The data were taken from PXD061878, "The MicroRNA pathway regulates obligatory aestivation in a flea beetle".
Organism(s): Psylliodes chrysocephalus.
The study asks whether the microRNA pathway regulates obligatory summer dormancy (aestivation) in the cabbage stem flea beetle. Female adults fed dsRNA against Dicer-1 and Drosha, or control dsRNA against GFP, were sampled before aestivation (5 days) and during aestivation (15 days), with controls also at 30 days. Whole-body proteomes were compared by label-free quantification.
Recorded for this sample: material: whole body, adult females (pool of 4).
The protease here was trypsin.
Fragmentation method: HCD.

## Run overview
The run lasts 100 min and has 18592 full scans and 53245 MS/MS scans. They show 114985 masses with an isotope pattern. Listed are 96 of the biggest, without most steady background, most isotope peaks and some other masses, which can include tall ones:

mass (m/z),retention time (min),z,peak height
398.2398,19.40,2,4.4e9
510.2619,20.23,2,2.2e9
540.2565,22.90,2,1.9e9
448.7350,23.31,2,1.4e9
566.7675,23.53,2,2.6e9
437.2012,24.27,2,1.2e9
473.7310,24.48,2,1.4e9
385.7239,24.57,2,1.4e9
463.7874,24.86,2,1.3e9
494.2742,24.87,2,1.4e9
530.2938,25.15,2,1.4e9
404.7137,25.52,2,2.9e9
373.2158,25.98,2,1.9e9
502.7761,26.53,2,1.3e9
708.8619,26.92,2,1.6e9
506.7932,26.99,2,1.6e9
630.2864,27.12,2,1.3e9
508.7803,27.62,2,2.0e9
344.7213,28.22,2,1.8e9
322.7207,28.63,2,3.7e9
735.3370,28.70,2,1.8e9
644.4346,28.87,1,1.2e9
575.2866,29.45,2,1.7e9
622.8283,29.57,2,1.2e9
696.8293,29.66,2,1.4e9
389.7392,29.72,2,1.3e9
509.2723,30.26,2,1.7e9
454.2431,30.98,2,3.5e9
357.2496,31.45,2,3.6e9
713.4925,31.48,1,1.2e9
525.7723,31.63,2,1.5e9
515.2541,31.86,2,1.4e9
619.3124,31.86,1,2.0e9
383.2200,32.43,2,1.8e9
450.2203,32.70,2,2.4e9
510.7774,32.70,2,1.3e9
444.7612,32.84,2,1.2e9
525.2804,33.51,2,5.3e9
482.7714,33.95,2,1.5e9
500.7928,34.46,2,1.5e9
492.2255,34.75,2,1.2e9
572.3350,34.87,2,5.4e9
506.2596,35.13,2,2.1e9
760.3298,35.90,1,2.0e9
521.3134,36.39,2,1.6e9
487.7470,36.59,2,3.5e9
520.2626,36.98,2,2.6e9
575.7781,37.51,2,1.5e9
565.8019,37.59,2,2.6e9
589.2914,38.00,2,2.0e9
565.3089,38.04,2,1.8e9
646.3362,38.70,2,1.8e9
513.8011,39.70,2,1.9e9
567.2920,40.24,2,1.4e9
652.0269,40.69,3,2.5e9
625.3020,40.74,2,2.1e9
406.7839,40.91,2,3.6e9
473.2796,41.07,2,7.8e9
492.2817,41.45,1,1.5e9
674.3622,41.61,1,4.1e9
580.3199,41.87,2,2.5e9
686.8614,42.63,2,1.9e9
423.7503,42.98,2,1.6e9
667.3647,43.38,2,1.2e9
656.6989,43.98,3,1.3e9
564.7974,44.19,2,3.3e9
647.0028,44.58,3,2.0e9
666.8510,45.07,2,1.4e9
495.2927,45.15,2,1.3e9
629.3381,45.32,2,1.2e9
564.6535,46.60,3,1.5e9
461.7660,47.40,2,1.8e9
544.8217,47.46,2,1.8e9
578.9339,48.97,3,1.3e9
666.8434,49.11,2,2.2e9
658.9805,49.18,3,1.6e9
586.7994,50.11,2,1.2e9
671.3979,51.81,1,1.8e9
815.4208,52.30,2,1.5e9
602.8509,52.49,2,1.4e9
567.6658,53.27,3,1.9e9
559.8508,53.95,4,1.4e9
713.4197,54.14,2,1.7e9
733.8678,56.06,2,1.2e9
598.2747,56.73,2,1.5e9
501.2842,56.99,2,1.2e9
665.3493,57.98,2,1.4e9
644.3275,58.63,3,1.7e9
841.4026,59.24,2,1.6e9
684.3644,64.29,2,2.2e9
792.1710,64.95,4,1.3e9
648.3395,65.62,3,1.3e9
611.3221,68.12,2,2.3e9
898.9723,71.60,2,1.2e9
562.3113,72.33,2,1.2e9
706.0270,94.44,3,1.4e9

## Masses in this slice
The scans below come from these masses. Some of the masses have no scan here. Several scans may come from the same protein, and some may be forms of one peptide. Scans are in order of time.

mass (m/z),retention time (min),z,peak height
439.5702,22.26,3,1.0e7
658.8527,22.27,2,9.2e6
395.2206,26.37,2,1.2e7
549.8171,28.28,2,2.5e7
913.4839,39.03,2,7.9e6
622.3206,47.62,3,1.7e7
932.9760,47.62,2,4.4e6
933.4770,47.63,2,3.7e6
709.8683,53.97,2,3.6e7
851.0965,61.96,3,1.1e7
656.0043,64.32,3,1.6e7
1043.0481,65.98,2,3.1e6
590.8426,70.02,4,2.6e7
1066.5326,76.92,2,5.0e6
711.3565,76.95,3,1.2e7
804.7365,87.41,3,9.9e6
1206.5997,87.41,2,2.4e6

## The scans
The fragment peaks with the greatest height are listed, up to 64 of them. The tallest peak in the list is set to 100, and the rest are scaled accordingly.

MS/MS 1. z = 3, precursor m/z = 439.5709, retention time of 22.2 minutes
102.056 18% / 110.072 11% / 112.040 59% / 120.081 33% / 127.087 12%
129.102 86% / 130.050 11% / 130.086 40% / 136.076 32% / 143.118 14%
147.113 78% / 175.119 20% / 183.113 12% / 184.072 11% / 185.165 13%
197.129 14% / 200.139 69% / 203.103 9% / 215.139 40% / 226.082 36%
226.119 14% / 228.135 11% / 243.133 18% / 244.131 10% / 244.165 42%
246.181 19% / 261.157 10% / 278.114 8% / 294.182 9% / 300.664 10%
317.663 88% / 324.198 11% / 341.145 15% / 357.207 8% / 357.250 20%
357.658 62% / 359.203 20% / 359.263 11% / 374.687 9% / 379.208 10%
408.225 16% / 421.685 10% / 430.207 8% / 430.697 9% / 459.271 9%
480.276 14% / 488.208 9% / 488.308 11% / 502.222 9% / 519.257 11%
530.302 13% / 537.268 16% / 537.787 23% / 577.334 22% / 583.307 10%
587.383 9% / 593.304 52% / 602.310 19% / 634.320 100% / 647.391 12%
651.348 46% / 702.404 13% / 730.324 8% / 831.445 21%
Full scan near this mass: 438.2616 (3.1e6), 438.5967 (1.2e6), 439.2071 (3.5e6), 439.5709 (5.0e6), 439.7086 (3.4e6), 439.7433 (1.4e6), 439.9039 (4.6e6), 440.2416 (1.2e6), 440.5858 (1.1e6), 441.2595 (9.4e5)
Peak identities:
147.113,y1 +K
246.181,y2 +V
359.263,y3 +L
488.308,y4 +E
587.383,y5 +V
702.404,y6 +D
831.445,y7 +E
480.276,y8++ +K
537.787,y9++ +D
602.310,y10++ +E
243.133,b2 +LE
730.324,b6
129.102,y1-H2O
130.086,y1-NH3
593.304,y10-H2O++
215.139,a2
102.056,E immonium
Candidates: {"LEDKEDVELVK": "99%"}
From: Glutamate synthase [NADH] (PSYICH_LOCUS5645, A0A9P0GCQ0)

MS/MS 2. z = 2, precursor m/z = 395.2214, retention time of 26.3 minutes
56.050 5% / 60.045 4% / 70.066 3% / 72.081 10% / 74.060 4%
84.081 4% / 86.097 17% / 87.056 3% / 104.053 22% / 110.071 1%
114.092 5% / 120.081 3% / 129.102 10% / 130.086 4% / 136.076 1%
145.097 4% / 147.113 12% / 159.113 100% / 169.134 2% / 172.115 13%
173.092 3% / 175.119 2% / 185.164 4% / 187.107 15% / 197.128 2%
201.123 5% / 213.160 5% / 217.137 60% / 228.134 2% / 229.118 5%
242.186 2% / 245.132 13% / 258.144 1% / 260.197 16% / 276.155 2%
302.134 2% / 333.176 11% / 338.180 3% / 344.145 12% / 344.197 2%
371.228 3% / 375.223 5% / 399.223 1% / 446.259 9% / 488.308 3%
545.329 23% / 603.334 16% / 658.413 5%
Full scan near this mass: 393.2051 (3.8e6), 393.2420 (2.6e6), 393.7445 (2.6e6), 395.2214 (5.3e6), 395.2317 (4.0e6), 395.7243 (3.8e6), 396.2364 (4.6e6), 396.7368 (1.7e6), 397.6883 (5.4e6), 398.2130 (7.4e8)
Peak identities:
147.113,y1 +K
260.197,y2 +L
375.223,y3 +D
488.308,y4 +I
603.334,y5 +D
187.107,b2 +SV
302.134,b3 +D
129.102,y1-H2O
130.086,y1-NH3
242.186,y2-H2O
60.045,a1
159.113,a2
201.123,internal-DI-CO
229.118,internal-DI
344.145,internal-DID
72.081,V immonium
84.081,K-NH3 immonium
86.097,L/I immonium
Candidates: {"SVDIDLK": "99%"}
From: Glutamate synthase [NADH] (PSYICH_LOCUS5645, A0A9P0GCQ0)
Likely also present: MIVLGEK [z=2] - b2 245.132, y2 276.155, y3 333.176, b3 344.197, y4 446.259, y5 545.329, y6 658.413

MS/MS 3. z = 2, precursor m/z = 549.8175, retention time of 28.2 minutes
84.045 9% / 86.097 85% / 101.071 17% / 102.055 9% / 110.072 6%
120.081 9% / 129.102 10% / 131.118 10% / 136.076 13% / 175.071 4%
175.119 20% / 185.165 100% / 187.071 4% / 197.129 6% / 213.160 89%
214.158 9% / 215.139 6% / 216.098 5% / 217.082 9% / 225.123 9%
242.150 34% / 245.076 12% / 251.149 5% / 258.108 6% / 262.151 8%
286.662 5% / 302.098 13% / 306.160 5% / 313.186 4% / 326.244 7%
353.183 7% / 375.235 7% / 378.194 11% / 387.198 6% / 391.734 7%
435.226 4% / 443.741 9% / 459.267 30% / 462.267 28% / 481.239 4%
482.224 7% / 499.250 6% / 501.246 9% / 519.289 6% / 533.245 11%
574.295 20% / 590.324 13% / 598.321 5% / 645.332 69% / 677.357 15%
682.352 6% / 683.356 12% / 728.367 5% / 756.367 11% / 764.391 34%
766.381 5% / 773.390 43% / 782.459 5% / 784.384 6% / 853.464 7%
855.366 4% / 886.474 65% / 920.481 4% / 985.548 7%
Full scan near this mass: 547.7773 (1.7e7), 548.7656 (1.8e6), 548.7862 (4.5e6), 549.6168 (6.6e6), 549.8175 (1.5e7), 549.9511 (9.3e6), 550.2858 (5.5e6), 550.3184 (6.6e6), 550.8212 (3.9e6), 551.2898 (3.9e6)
Peak identities:
175.119,y1 +R
459.267,y4 +GNI
574.295,y5 +D
645.332,y6 +A
773.390,y7 +Q
387.198,y7++
886.474,y8 +L
443.741,y8++
985.548,y9 +V
213.160,b2 +IV
326.244,b3 +L
756.367,y7-NH3
378.194,y7-H2O++
435.226,y8-NH3++
185.165,a2
187.071,internal-AD
313.186,internal-LQA
84.045,Q-NH3 immonium
86.097,L/I immonium
101.071,Q immonium
Candidates: {"IVLQADGNIR": "99%"}
From: Glutamate synthase [NADH] (PSYICH_LOCUS5645, A0A9P0GCQ0)
Likely also present: QLQEVEGVSSQSISR [z=3] - b2 242.150, y2 262.151, y3 375.235, y4 462.267, b4 499.250, y5 590.324, b5 598.321, y6 677.357, y7 764.391, b7 784.384, y9 920.481

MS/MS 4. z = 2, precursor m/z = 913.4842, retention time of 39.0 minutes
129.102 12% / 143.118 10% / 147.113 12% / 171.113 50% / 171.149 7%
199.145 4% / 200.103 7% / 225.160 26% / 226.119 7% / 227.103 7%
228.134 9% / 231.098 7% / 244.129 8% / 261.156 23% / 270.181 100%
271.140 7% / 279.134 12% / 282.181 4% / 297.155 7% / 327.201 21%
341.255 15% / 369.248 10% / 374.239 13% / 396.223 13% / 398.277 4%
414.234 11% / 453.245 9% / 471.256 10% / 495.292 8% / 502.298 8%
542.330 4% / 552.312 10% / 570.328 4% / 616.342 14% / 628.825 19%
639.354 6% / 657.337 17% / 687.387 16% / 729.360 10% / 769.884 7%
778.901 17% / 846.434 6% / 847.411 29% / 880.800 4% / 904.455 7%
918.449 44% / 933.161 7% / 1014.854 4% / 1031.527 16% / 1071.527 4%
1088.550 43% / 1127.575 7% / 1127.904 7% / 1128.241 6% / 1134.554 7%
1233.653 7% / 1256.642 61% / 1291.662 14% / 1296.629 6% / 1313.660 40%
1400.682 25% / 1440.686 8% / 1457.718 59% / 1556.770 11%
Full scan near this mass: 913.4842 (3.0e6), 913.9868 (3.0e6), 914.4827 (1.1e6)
Peak identities:
147.113,y1 +K
261.156,y2 +N
374.239,y3 +L
502.298,y4 +Q
616.342,y5 +N
687.387,y6 +A
847.411,y7 +C[Carbamidomethyl]
918.449,y8 +A
1031.527,y9 +L
1088.550,y10 +G
1256.642,y12 +PA
628.825,y12++
1313.660,y13 +G
657.337,y13++
1400.682,y14 +S
1457.718,y15 +G
729.360,y15++
1556.770,y16 +V
778.901,y16++
171.113,b2 +VA
270.181,b3 +V
369.248,b4 +V
570.328,b7 +GSG
129.102,y1-H2O
244.129,y2-NH3
1071.527,y10-NH3
1296.629,y13-NH3
1440.686,y15-NH3
769.884,y16-H2O++
495.292,b6-H2O
552.312,b7-H2O
143.118,a2
341.255,a4
542.330,a7
171.149,internal-VV-CO
199.145,internal-VV
226.119,internal-GPA
228.134,internal-LN
327.201,internal-AVVG
Candidates: {"VAVVGSGPAGLAC[Carbamidomethyl]ANQLNK": "99%"}
From: Glutamate synthase [NADH] (PSYICH_LOCUS5645, A0A9P0GCQ0)

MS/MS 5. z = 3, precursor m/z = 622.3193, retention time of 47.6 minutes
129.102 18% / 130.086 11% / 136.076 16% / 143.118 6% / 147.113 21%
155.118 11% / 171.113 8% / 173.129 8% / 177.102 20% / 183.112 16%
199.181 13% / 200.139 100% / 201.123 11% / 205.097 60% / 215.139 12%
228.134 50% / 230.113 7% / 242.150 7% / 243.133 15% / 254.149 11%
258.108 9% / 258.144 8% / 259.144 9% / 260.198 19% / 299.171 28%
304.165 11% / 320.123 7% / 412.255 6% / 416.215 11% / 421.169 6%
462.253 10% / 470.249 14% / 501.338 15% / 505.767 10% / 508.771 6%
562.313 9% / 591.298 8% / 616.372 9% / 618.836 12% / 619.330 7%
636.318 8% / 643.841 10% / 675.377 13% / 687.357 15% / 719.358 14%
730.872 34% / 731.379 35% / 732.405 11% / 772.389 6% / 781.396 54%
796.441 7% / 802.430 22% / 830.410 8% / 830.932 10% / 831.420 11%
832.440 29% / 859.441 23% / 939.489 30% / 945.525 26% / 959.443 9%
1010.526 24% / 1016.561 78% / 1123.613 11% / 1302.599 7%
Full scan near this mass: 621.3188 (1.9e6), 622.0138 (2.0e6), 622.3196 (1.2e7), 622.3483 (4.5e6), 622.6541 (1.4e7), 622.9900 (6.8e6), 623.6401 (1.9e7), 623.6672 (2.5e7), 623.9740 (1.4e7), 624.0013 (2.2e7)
Peak identities:
147.113,y1 +K
260.198,y2 +I
501.338,y4 +LQ
616.372,y5 +D
802.430,y7 +AD
939.489,y8 +H
470.249,y8++
1010.526,y9 +A
505.767,y9++
1123.613,y10 +L
562.313,y10++
643.841,y11++ +Y
687.357,y12++ +S
730.872,y13++ +S
781.396,y14++ +T
830.932,y15++ +V
859.441,y16++ +G
205.097,b2 +FG
304.165,b3 +V
129.102,y1-H2O
130.086,y1-NH3
772.389,y14-H2O++
177.102,a2
173.129,internal-VT-CO
183.112,internal-VT-H2O
201.123,internal-VT
242.150,internal-LQ
258.144,internal-GVT
136.076,Y immonium
731.379,y13++ isotope
Candidates: {"FGVTSSYLAHADDLQIK": "99%"}
From: Glutamate synthase [NADH] (PSYICH_LOCUS5645, A0A9P0GCQ0)
Likely also present: NIALLQESLDK [z=2] - b2 228.134, b3 299.171, b4 412.255, y4 462.253, y5 591.298, y6 719.358, y7 832.440, y8 945.525, y9 1016.561

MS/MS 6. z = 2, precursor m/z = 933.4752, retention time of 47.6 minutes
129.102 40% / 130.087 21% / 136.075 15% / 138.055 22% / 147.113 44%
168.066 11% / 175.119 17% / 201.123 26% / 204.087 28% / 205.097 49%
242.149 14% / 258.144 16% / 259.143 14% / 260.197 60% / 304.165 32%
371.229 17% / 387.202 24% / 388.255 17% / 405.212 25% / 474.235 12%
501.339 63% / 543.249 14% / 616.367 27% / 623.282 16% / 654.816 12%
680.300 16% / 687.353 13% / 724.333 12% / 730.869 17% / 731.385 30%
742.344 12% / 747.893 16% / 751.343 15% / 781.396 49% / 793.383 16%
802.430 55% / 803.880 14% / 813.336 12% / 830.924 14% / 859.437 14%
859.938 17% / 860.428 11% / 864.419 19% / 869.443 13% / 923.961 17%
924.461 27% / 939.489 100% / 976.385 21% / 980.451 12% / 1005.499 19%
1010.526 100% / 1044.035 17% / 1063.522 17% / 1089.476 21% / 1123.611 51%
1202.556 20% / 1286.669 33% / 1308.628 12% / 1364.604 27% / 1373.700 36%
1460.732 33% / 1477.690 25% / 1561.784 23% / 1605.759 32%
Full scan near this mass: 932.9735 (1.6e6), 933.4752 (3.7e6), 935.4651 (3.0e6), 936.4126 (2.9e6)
Peak identities:
147.113,y1 +K
260.197,y2 +I
388.255,y3 +Q
501.339,y4 +L
616.367,y5 +D
731.385,y6 +D
802.430,y7 +A
939.489,y8 +H
1010.526,y9 +A
1123.611,y10 +L
1286.669,y11 +Y
1373.700,y12 +S
687.353,y12++
1460.732,y13 +S
730.869,y13++
1561.784,y14 +T
781.396,y14++
830.924,y15++ +V
859.437,y16++ +G
205.097,b2 +FG
304.165,b3 +V
405.212,b4 +T
742.344,b7 +SSY
1063.522,b10 +LAH
1364.604,b13 +ADD
1477.690,b14 +L
1605.759,b15 +Q
129.102,y1-H2O
130.087,y1-NH3
371.229,y3-NH3
387.202,b4-H2O
474.235,b5-H2O
724.333,b7-H2O
923.961,precursor-H2O++
924.461,precursor-NH3++
201.123,internal-VT
242.149,internal-LQ
258.144,internal-GVT
136.075,Y immonium
859.938,y16++ isotope
Candidates: {"FGVTSSYLAHADDLQIK isolated at M+1": "99%"}
From: Glutamate synthase [NADH] (PSYICH_LOCUS5645, A0A9P0GCQ0)

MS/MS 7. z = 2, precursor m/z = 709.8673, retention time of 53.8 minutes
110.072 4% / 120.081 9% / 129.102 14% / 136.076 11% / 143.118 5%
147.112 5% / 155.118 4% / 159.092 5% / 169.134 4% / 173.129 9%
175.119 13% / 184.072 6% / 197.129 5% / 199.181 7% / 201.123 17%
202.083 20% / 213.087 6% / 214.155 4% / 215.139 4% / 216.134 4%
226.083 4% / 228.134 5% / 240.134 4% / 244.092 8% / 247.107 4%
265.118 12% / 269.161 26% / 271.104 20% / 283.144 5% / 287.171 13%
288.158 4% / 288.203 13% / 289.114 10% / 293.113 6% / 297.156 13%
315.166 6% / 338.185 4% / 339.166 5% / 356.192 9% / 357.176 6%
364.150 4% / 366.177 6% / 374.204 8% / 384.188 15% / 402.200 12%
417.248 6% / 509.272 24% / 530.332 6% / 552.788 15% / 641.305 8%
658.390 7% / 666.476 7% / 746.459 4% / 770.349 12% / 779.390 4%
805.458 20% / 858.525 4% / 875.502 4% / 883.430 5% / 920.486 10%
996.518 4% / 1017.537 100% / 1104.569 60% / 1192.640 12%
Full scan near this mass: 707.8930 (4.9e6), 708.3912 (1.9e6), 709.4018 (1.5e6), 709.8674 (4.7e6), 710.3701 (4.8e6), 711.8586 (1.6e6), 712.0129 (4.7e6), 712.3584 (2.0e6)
Peak identities:
175.119,y1 +R
288.203,y2 +L
417.248,y3 +E
530.332,y4 +L
658.390,y5 +Q
805.458,y6 +F
920.486,y7 +D
1017.537,y8 +P
509.272,y8++
1104.569,y9 +S
552.788,y9++
202.083,b3 +GGS
315.166,b4 +I
402.200,b5 +S
184.072,b3-H2O
297.156,b4-H2O
384.188,b5-H2O
287.171,a4
374.204,a5
173.129,internal-SI-CO
201.123,internal-SI
213.087,internal-PD
288.158,internal-SIS
120.081,F immonium
Candidates: {"GGSISPDFQLELR": "99%"}
From: Glutamate synthase [NADH] (PSYICH_LOCUS5645, A0A9P0GCQ0)

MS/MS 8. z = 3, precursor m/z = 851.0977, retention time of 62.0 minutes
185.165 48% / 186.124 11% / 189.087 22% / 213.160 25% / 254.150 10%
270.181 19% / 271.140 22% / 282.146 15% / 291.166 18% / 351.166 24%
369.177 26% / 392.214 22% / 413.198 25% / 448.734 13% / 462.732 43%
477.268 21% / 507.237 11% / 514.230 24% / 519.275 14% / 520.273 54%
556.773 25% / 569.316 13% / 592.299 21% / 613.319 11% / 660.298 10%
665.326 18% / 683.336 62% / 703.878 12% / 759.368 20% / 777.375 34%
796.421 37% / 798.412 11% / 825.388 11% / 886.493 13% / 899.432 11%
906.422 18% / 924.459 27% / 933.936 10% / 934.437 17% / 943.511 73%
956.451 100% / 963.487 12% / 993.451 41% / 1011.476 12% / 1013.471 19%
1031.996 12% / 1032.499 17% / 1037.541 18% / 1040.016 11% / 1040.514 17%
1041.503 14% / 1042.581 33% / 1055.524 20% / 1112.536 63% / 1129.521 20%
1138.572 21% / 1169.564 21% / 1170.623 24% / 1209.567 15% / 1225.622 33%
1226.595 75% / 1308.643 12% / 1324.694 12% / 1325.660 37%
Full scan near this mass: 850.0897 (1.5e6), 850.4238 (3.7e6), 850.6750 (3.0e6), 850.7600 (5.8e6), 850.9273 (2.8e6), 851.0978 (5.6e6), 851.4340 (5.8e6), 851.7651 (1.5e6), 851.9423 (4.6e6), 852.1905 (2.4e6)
Peak identities:
291.166,y3 +SGK
392.214,y4 +T
520.273,y6 +GA
683.336,y7 +Y
796.421,y8 +L
956.451,y9 +C[Carbamidomethyl]
1055.524,y10 +V
1169.564,y11 +N
1226.595,y12 +G
1325.660,y13 +V
189.087,b2 +TS
899.432,b8
1013.471,b9 +N
507.237,b9++
1112.536,b10 +V
556.773,b10++
1225.622,b11 +I
613.319,b11++
1324.694,b12 +V
186.124,y2-H2O
665.326,y7-H2O
1209.567,y12-NH3
185.165,internal-VI-CO
213.160,internal-VI
270.181,internal-IVG
271.140,internal-VGN
Candidates: {"TSPFESHLNVIVGNVC[Carbamidomethyl]LYGATSGK isolated at M+1": "99%"}
From: Glutamate synthase [NADH] (PSYICH_LOCUS5645, A0A9P0GCQ0)

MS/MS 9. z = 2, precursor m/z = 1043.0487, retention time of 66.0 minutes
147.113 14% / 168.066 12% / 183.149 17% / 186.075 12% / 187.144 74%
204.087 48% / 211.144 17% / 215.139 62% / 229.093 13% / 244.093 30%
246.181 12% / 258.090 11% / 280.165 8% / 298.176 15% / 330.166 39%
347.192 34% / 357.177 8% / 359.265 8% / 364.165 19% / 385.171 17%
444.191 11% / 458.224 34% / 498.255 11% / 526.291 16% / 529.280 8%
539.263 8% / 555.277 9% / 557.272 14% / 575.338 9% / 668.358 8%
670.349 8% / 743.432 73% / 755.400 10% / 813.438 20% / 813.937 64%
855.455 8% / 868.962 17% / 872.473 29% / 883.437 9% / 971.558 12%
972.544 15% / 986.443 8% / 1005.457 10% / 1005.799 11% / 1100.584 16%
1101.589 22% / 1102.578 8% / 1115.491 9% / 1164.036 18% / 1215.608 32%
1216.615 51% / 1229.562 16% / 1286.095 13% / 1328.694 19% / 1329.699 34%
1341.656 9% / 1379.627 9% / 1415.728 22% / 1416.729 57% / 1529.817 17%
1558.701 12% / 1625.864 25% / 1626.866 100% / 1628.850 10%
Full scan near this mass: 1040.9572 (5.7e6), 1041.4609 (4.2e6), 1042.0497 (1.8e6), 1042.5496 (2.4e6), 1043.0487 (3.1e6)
Peak identities:
147.113,y1 +K
246.181,y2 +V
359.265,y3 +I
575.338,y5 +SE
743.432,y7 +PA
872.473,y8 +E
1100.584,y10 +EV
1215.608,y11 +D
1328.694,y12 +L
1415.728,y13 +S
1625.864,y15 +PL
813.438,y15++
215.139,b2 +TL
330.166,b3 +D
458.224,b4 +Q
555.277,b5 +P
668.358,b6 +L
755.400,b7 +S
187.144,a2
280.165,internal-PLS-H2O
298.176,internal-PLS
357.177,internal-LDQ
385.171,internal-EPAS
498.255,internal-PASEI
526.291,internal-PLSLD
813.937,y15++ isotope
1101.589,y10 isotope
1216.615,y11 isotope
1329.699,y12 isotope
1416.729,y13 isotope
1626.866,y15 isotope
Candidates: {"TLDQPLSLDEVEPASEIVK isolated at M+2": "99%"}
From: Glutamate synthase [NADH] (PSYICH_LOCUS5645, A0A9P0GCQ0)

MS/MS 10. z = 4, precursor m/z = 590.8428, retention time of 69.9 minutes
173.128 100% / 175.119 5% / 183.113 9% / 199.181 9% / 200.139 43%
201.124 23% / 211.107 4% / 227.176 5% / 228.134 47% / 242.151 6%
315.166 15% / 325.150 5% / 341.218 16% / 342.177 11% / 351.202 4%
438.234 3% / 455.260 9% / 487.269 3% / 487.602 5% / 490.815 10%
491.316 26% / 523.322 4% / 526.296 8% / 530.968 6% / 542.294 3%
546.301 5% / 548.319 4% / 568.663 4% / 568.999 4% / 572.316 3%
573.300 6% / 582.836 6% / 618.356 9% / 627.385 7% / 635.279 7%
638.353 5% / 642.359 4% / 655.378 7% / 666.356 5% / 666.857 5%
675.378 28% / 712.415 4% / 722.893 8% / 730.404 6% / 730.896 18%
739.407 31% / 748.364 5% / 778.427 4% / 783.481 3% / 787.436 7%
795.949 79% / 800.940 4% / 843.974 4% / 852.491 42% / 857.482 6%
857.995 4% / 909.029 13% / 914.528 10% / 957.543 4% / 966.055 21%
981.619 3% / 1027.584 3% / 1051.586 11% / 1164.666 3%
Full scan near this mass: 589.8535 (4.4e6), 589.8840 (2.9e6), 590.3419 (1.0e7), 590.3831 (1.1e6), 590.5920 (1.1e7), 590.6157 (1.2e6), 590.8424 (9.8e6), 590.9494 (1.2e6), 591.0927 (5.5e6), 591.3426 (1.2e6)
Peak identities:
627.385,y6
783.481,y7 +R
914.528,y8 +M
1051.586,y9 +H
526.296,y9++
351.202,y9+++
1164.666,y10 +L
582.836,y10++
618.356,y11++ +A
675.378,y12++ +N
739.407,y13++ +Q
795.949,y14++ +L
530.968,y14+++
852.491,y15++ +I
568.663,y15+++
909.029,y16++ +L
966.055,y17++ +N
201.124,b2 +SL
315.166,b3 +N
542.294,b5 +LN
655.378,b6 +L
730.896,y13-NH3++
787.436,y14-NH3++
843.974,y15-NH3++
957.543,y17-NH3++
183.113,b2-H2O
638.353,b6-NH3
857.482,b15-H2O++
173.128,a2
199.181,internal-LI-CO
200.139,internal-LN-CO
227.176,internal-LI
228.134,internal-LN
242.151,internal-LQ
341.218,internal-LNL
342.177,internal-NLN
455.260,internal-LNLN
568.999,y15+++ isotope
Candidates: {"SLNLNLILQNALHMRPGVNIK isolated at M+2": "99%"}
From: Glutamate synthase [NADH] (PSYICH_LOCUS5645, A0A9P0GCQ0)

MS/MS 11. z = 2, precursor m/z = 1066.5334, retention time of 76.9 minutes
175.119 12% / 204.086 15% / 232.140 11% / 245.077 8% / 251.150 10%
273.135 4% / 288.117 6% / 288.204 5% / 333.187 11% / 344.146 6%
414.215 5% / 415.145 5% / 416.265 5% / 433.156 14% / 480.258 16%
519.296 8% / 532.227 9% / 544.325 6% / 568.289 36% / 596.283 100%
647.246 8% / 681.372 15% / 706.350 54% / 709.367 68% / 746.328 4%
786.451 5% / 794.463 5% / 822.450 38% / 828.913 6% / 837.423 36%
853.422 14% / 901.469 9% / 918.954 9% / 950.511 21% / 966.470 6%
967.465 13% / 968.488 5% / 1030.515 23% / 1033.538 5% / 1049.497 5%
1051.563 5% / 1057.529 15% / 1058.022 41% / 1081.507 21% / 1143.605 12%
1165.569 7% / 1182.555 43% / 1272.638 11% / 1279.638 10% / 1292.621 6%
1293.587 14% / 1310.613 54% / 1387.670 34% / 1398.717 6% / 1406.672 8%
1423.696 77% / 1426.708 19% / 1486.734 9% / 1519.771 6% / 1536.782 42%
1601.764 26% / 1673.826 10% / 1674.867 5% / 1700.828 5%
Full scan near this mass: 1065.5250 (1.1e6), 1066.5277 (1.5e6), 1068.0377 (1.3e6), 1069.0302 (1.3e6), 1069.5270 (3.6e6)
Peak identities:
175.119,y1 +R
232.140,y2 +G
333.187,y3 +T
480.258,y4 +F
706.350,y6 +PE
853.422,y7 +F
967.465,y8 +N
1081.507,y9 +N
1182.555,y10 +T
1310.613,y11 +Q
1423.696,y12 +L
1536.782,y13 +L
1673.826,y14 +H
837.423,y14++
918.954,y15++ +Y
596.283,b5
709.367,b6 +L
822.450,b7 +L
950.511,b8 +Q
1051.563,b9 +T
1279.638,b11 +NN
1426.708,b12 +F
1293.587,y11-NH3
1406.672,y12-NH3
828.913,y14-NH3++
1033.538,b9-H2O
568.289,a5
681.372,a6
1398.717,a12
1057.529,precursor-H2O++
1058.022,precursor-NH3++
251.150,internal-HL
414.215,internal-LYH
Candidates: {"[Gln->pyro-Glu]-QALYHLLQTNNFPEFTGR": "99%"}
From: Glutamate synthase [NADH] (PSYICH_LOCUS5645, A0A9P0GCQ0)
Likely also present: STDEVDVDEIEDELQQLR [z=2] - y2 288.204, y3 416.265, b4 433.156, b5 532.227, y6 786.451, y7 901.469, y8 1030.515, y9 1143.605, y10 1272.638, y11 1387.670, y12 1486.734, y13 1601.764, y14 1700.828

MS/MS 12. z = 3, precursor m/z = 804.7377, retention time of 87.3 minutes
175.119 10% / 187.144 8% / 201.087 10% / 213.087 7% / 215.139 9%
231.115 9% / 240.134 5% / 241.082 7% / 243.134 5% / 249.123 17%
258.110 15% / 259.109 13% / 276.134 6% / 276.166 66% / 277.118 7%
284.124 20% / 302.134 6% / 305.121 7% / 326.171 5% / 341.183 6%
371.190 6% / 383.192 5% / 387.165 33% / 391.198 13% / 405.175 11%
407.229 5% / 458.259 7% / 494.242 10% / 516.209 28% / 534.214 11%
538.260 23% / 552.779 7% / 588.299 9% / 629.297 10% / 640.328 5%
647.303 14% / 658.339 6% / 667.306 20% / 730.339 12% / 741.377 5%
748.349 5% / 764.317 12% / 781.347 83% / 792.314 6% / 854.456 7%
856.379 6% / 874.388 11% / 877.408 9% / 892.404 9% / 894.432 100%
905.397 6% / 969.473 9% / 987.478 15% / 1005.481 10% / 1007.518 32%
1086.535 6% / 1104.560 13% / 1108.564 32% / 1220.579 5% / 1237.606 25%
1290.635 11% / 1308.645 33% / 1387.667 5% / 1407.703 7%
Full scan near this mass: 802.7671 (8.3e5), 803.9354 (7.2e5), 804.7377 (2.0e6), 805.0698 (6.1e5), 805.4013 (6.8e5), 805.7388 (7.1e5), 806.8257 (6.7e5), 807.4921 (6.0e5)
Peak identities:
175.119,y1 +R
276.166,y2 +T
391.198,y3 +D
538.260,y4 +F
667.306,y5 +E
781.347,y6 +N
894.432,y7 +L
1007.518,y8 +L
1108.564,y9 +T
1237.606,y10 +E
1308.645,y11 +A
1407.703,y12 +V
277.118,b2 +EF
405.175,b3 +Q
534.214,b4 +E
647.303,b5 +L
748.349,b6 +T
892.404,b8 +GS
1005.481,b9 +L
1104.560,b10 +V
764.317,y6-NH3
877.408,y7-NH3
1220.579,y10-NH3
1290.635,y11-H2O
259.109,b2-H2O
387.165,b3-H2O
516.209,b4-H2O
629.297,b5-H2O
730.339,b6-H2O
874.388,b8-H2O
987.478,b9-H2O
1086.535,b10-H2O
1387.667,b13-H2O
249.123,a2
187.144,internal-LT-CO
201.087,internal-AE
215.139,internal-LT
243.134,internal-EL
258.110,internal-QE
276.134,internal-FQ
284.124,internal-AET-H2O
302.134,internal-AET
371.190,internal-QEL
Candidates: {"EFQELTGSLVAETLLNEFDTR": "99%"}
From: Glutamate synthase [NADH] (PSYICH_LOCUS5645, A0A9P0GCQ0)

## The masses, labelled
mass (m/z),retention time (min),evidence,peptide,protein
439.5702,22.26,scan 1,LEDKEDVELVK,Glutamate synthase [NADH] (A0A9P0GCQ0)
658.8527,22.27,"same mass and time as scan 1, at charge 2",LEDKEDVELVK,Glutamate synthase [NADH] (A0A9P0GCQ0)
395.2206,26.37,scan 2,SVDIDLK,Glutamate synthase [NADH] (A0A9P0GCQ0)
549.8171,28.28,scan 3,IVLQADGNIR,Glutamate synthase [NADH] (A0A9P0GCQ0)
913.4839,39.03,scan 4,VAVVGSGPAGLAC[Carbamidomethyl]ANQLNK,Glutamate synthase [NADH] (A0A9P0GCQ0)
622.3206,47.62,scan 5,FGVTSSYLAHADDLQIK,Glutamate synthase [NADH] (A0A9P0GCQ0)
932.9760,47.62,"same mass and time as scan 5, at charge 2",FGVTSSYLAHADDLQIK,Glutamate synthase [NADH] (A0A9P0GCQ0)
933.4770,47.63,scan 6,FGVTSSYLAHADDLQIK isolated at M+1,Glutamate synthase [NADH] (A0A9P0GCQ0)
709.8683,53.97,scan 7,GGSISPDFQLELR,Glutamate synthase [NADH] (A0A9P0GCQ0)
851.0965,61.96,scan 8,TSPFESHLNVIVGNVC[Carbamidomethyl]LYGATSGK isolated at M+1,Glutamate synthase [NADH] (A0A9P0GCQ0)
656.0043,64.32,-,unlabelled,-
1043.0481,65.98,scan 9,TLDQPLSLDEVEPASEIVK isolated at M+2,Glutamate synthase [NADH] (A0A9P0GCQ0)
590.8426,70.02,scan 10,SLNLNLILQNALHMRPGVNIK isolated at M+2,Glutamate synthase [NADH] (A0A9P0GCQ0)
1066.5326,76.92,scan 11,[Gln->pyro-Glu]-QALYHLLQTNNFPEFTGR,Glutamate synthase [NADH] (A0A9P0GCQ0)
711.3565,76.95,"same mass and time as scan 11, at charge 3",[Gln->pyro-Glu]-QALYHLLQTNNFPEFTGR,Glutamate synthase [NADH] (A0A9P0GCQ0)
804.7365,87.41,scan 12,EFQELTGSLVAETLLNEFDTR,Glutamate synthase [NADH] (A0A9P0GCQ0)
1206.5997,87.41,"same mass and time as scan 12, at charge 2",EFQELTGSLVAETLLNEFDTR,Glutamate synthase [NADH] (A0A9P0GCQ0)

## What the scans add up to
- Scans 1, 2, 3, 4, 5, 6, 7, 8, 9, 10, 11 and 12: 11 peptides of Glutamate synthase [NADH] (PSYICH_LOCUS5645, A0A9P0GCQ0). These scans cover residues 862-880, 940-956, 1090-1099, 1205-1238, 1257-1263, 1342-1365, 1445-1455, 1460-1480, 1618-1635 and 1686-1704 of its 2038 residues.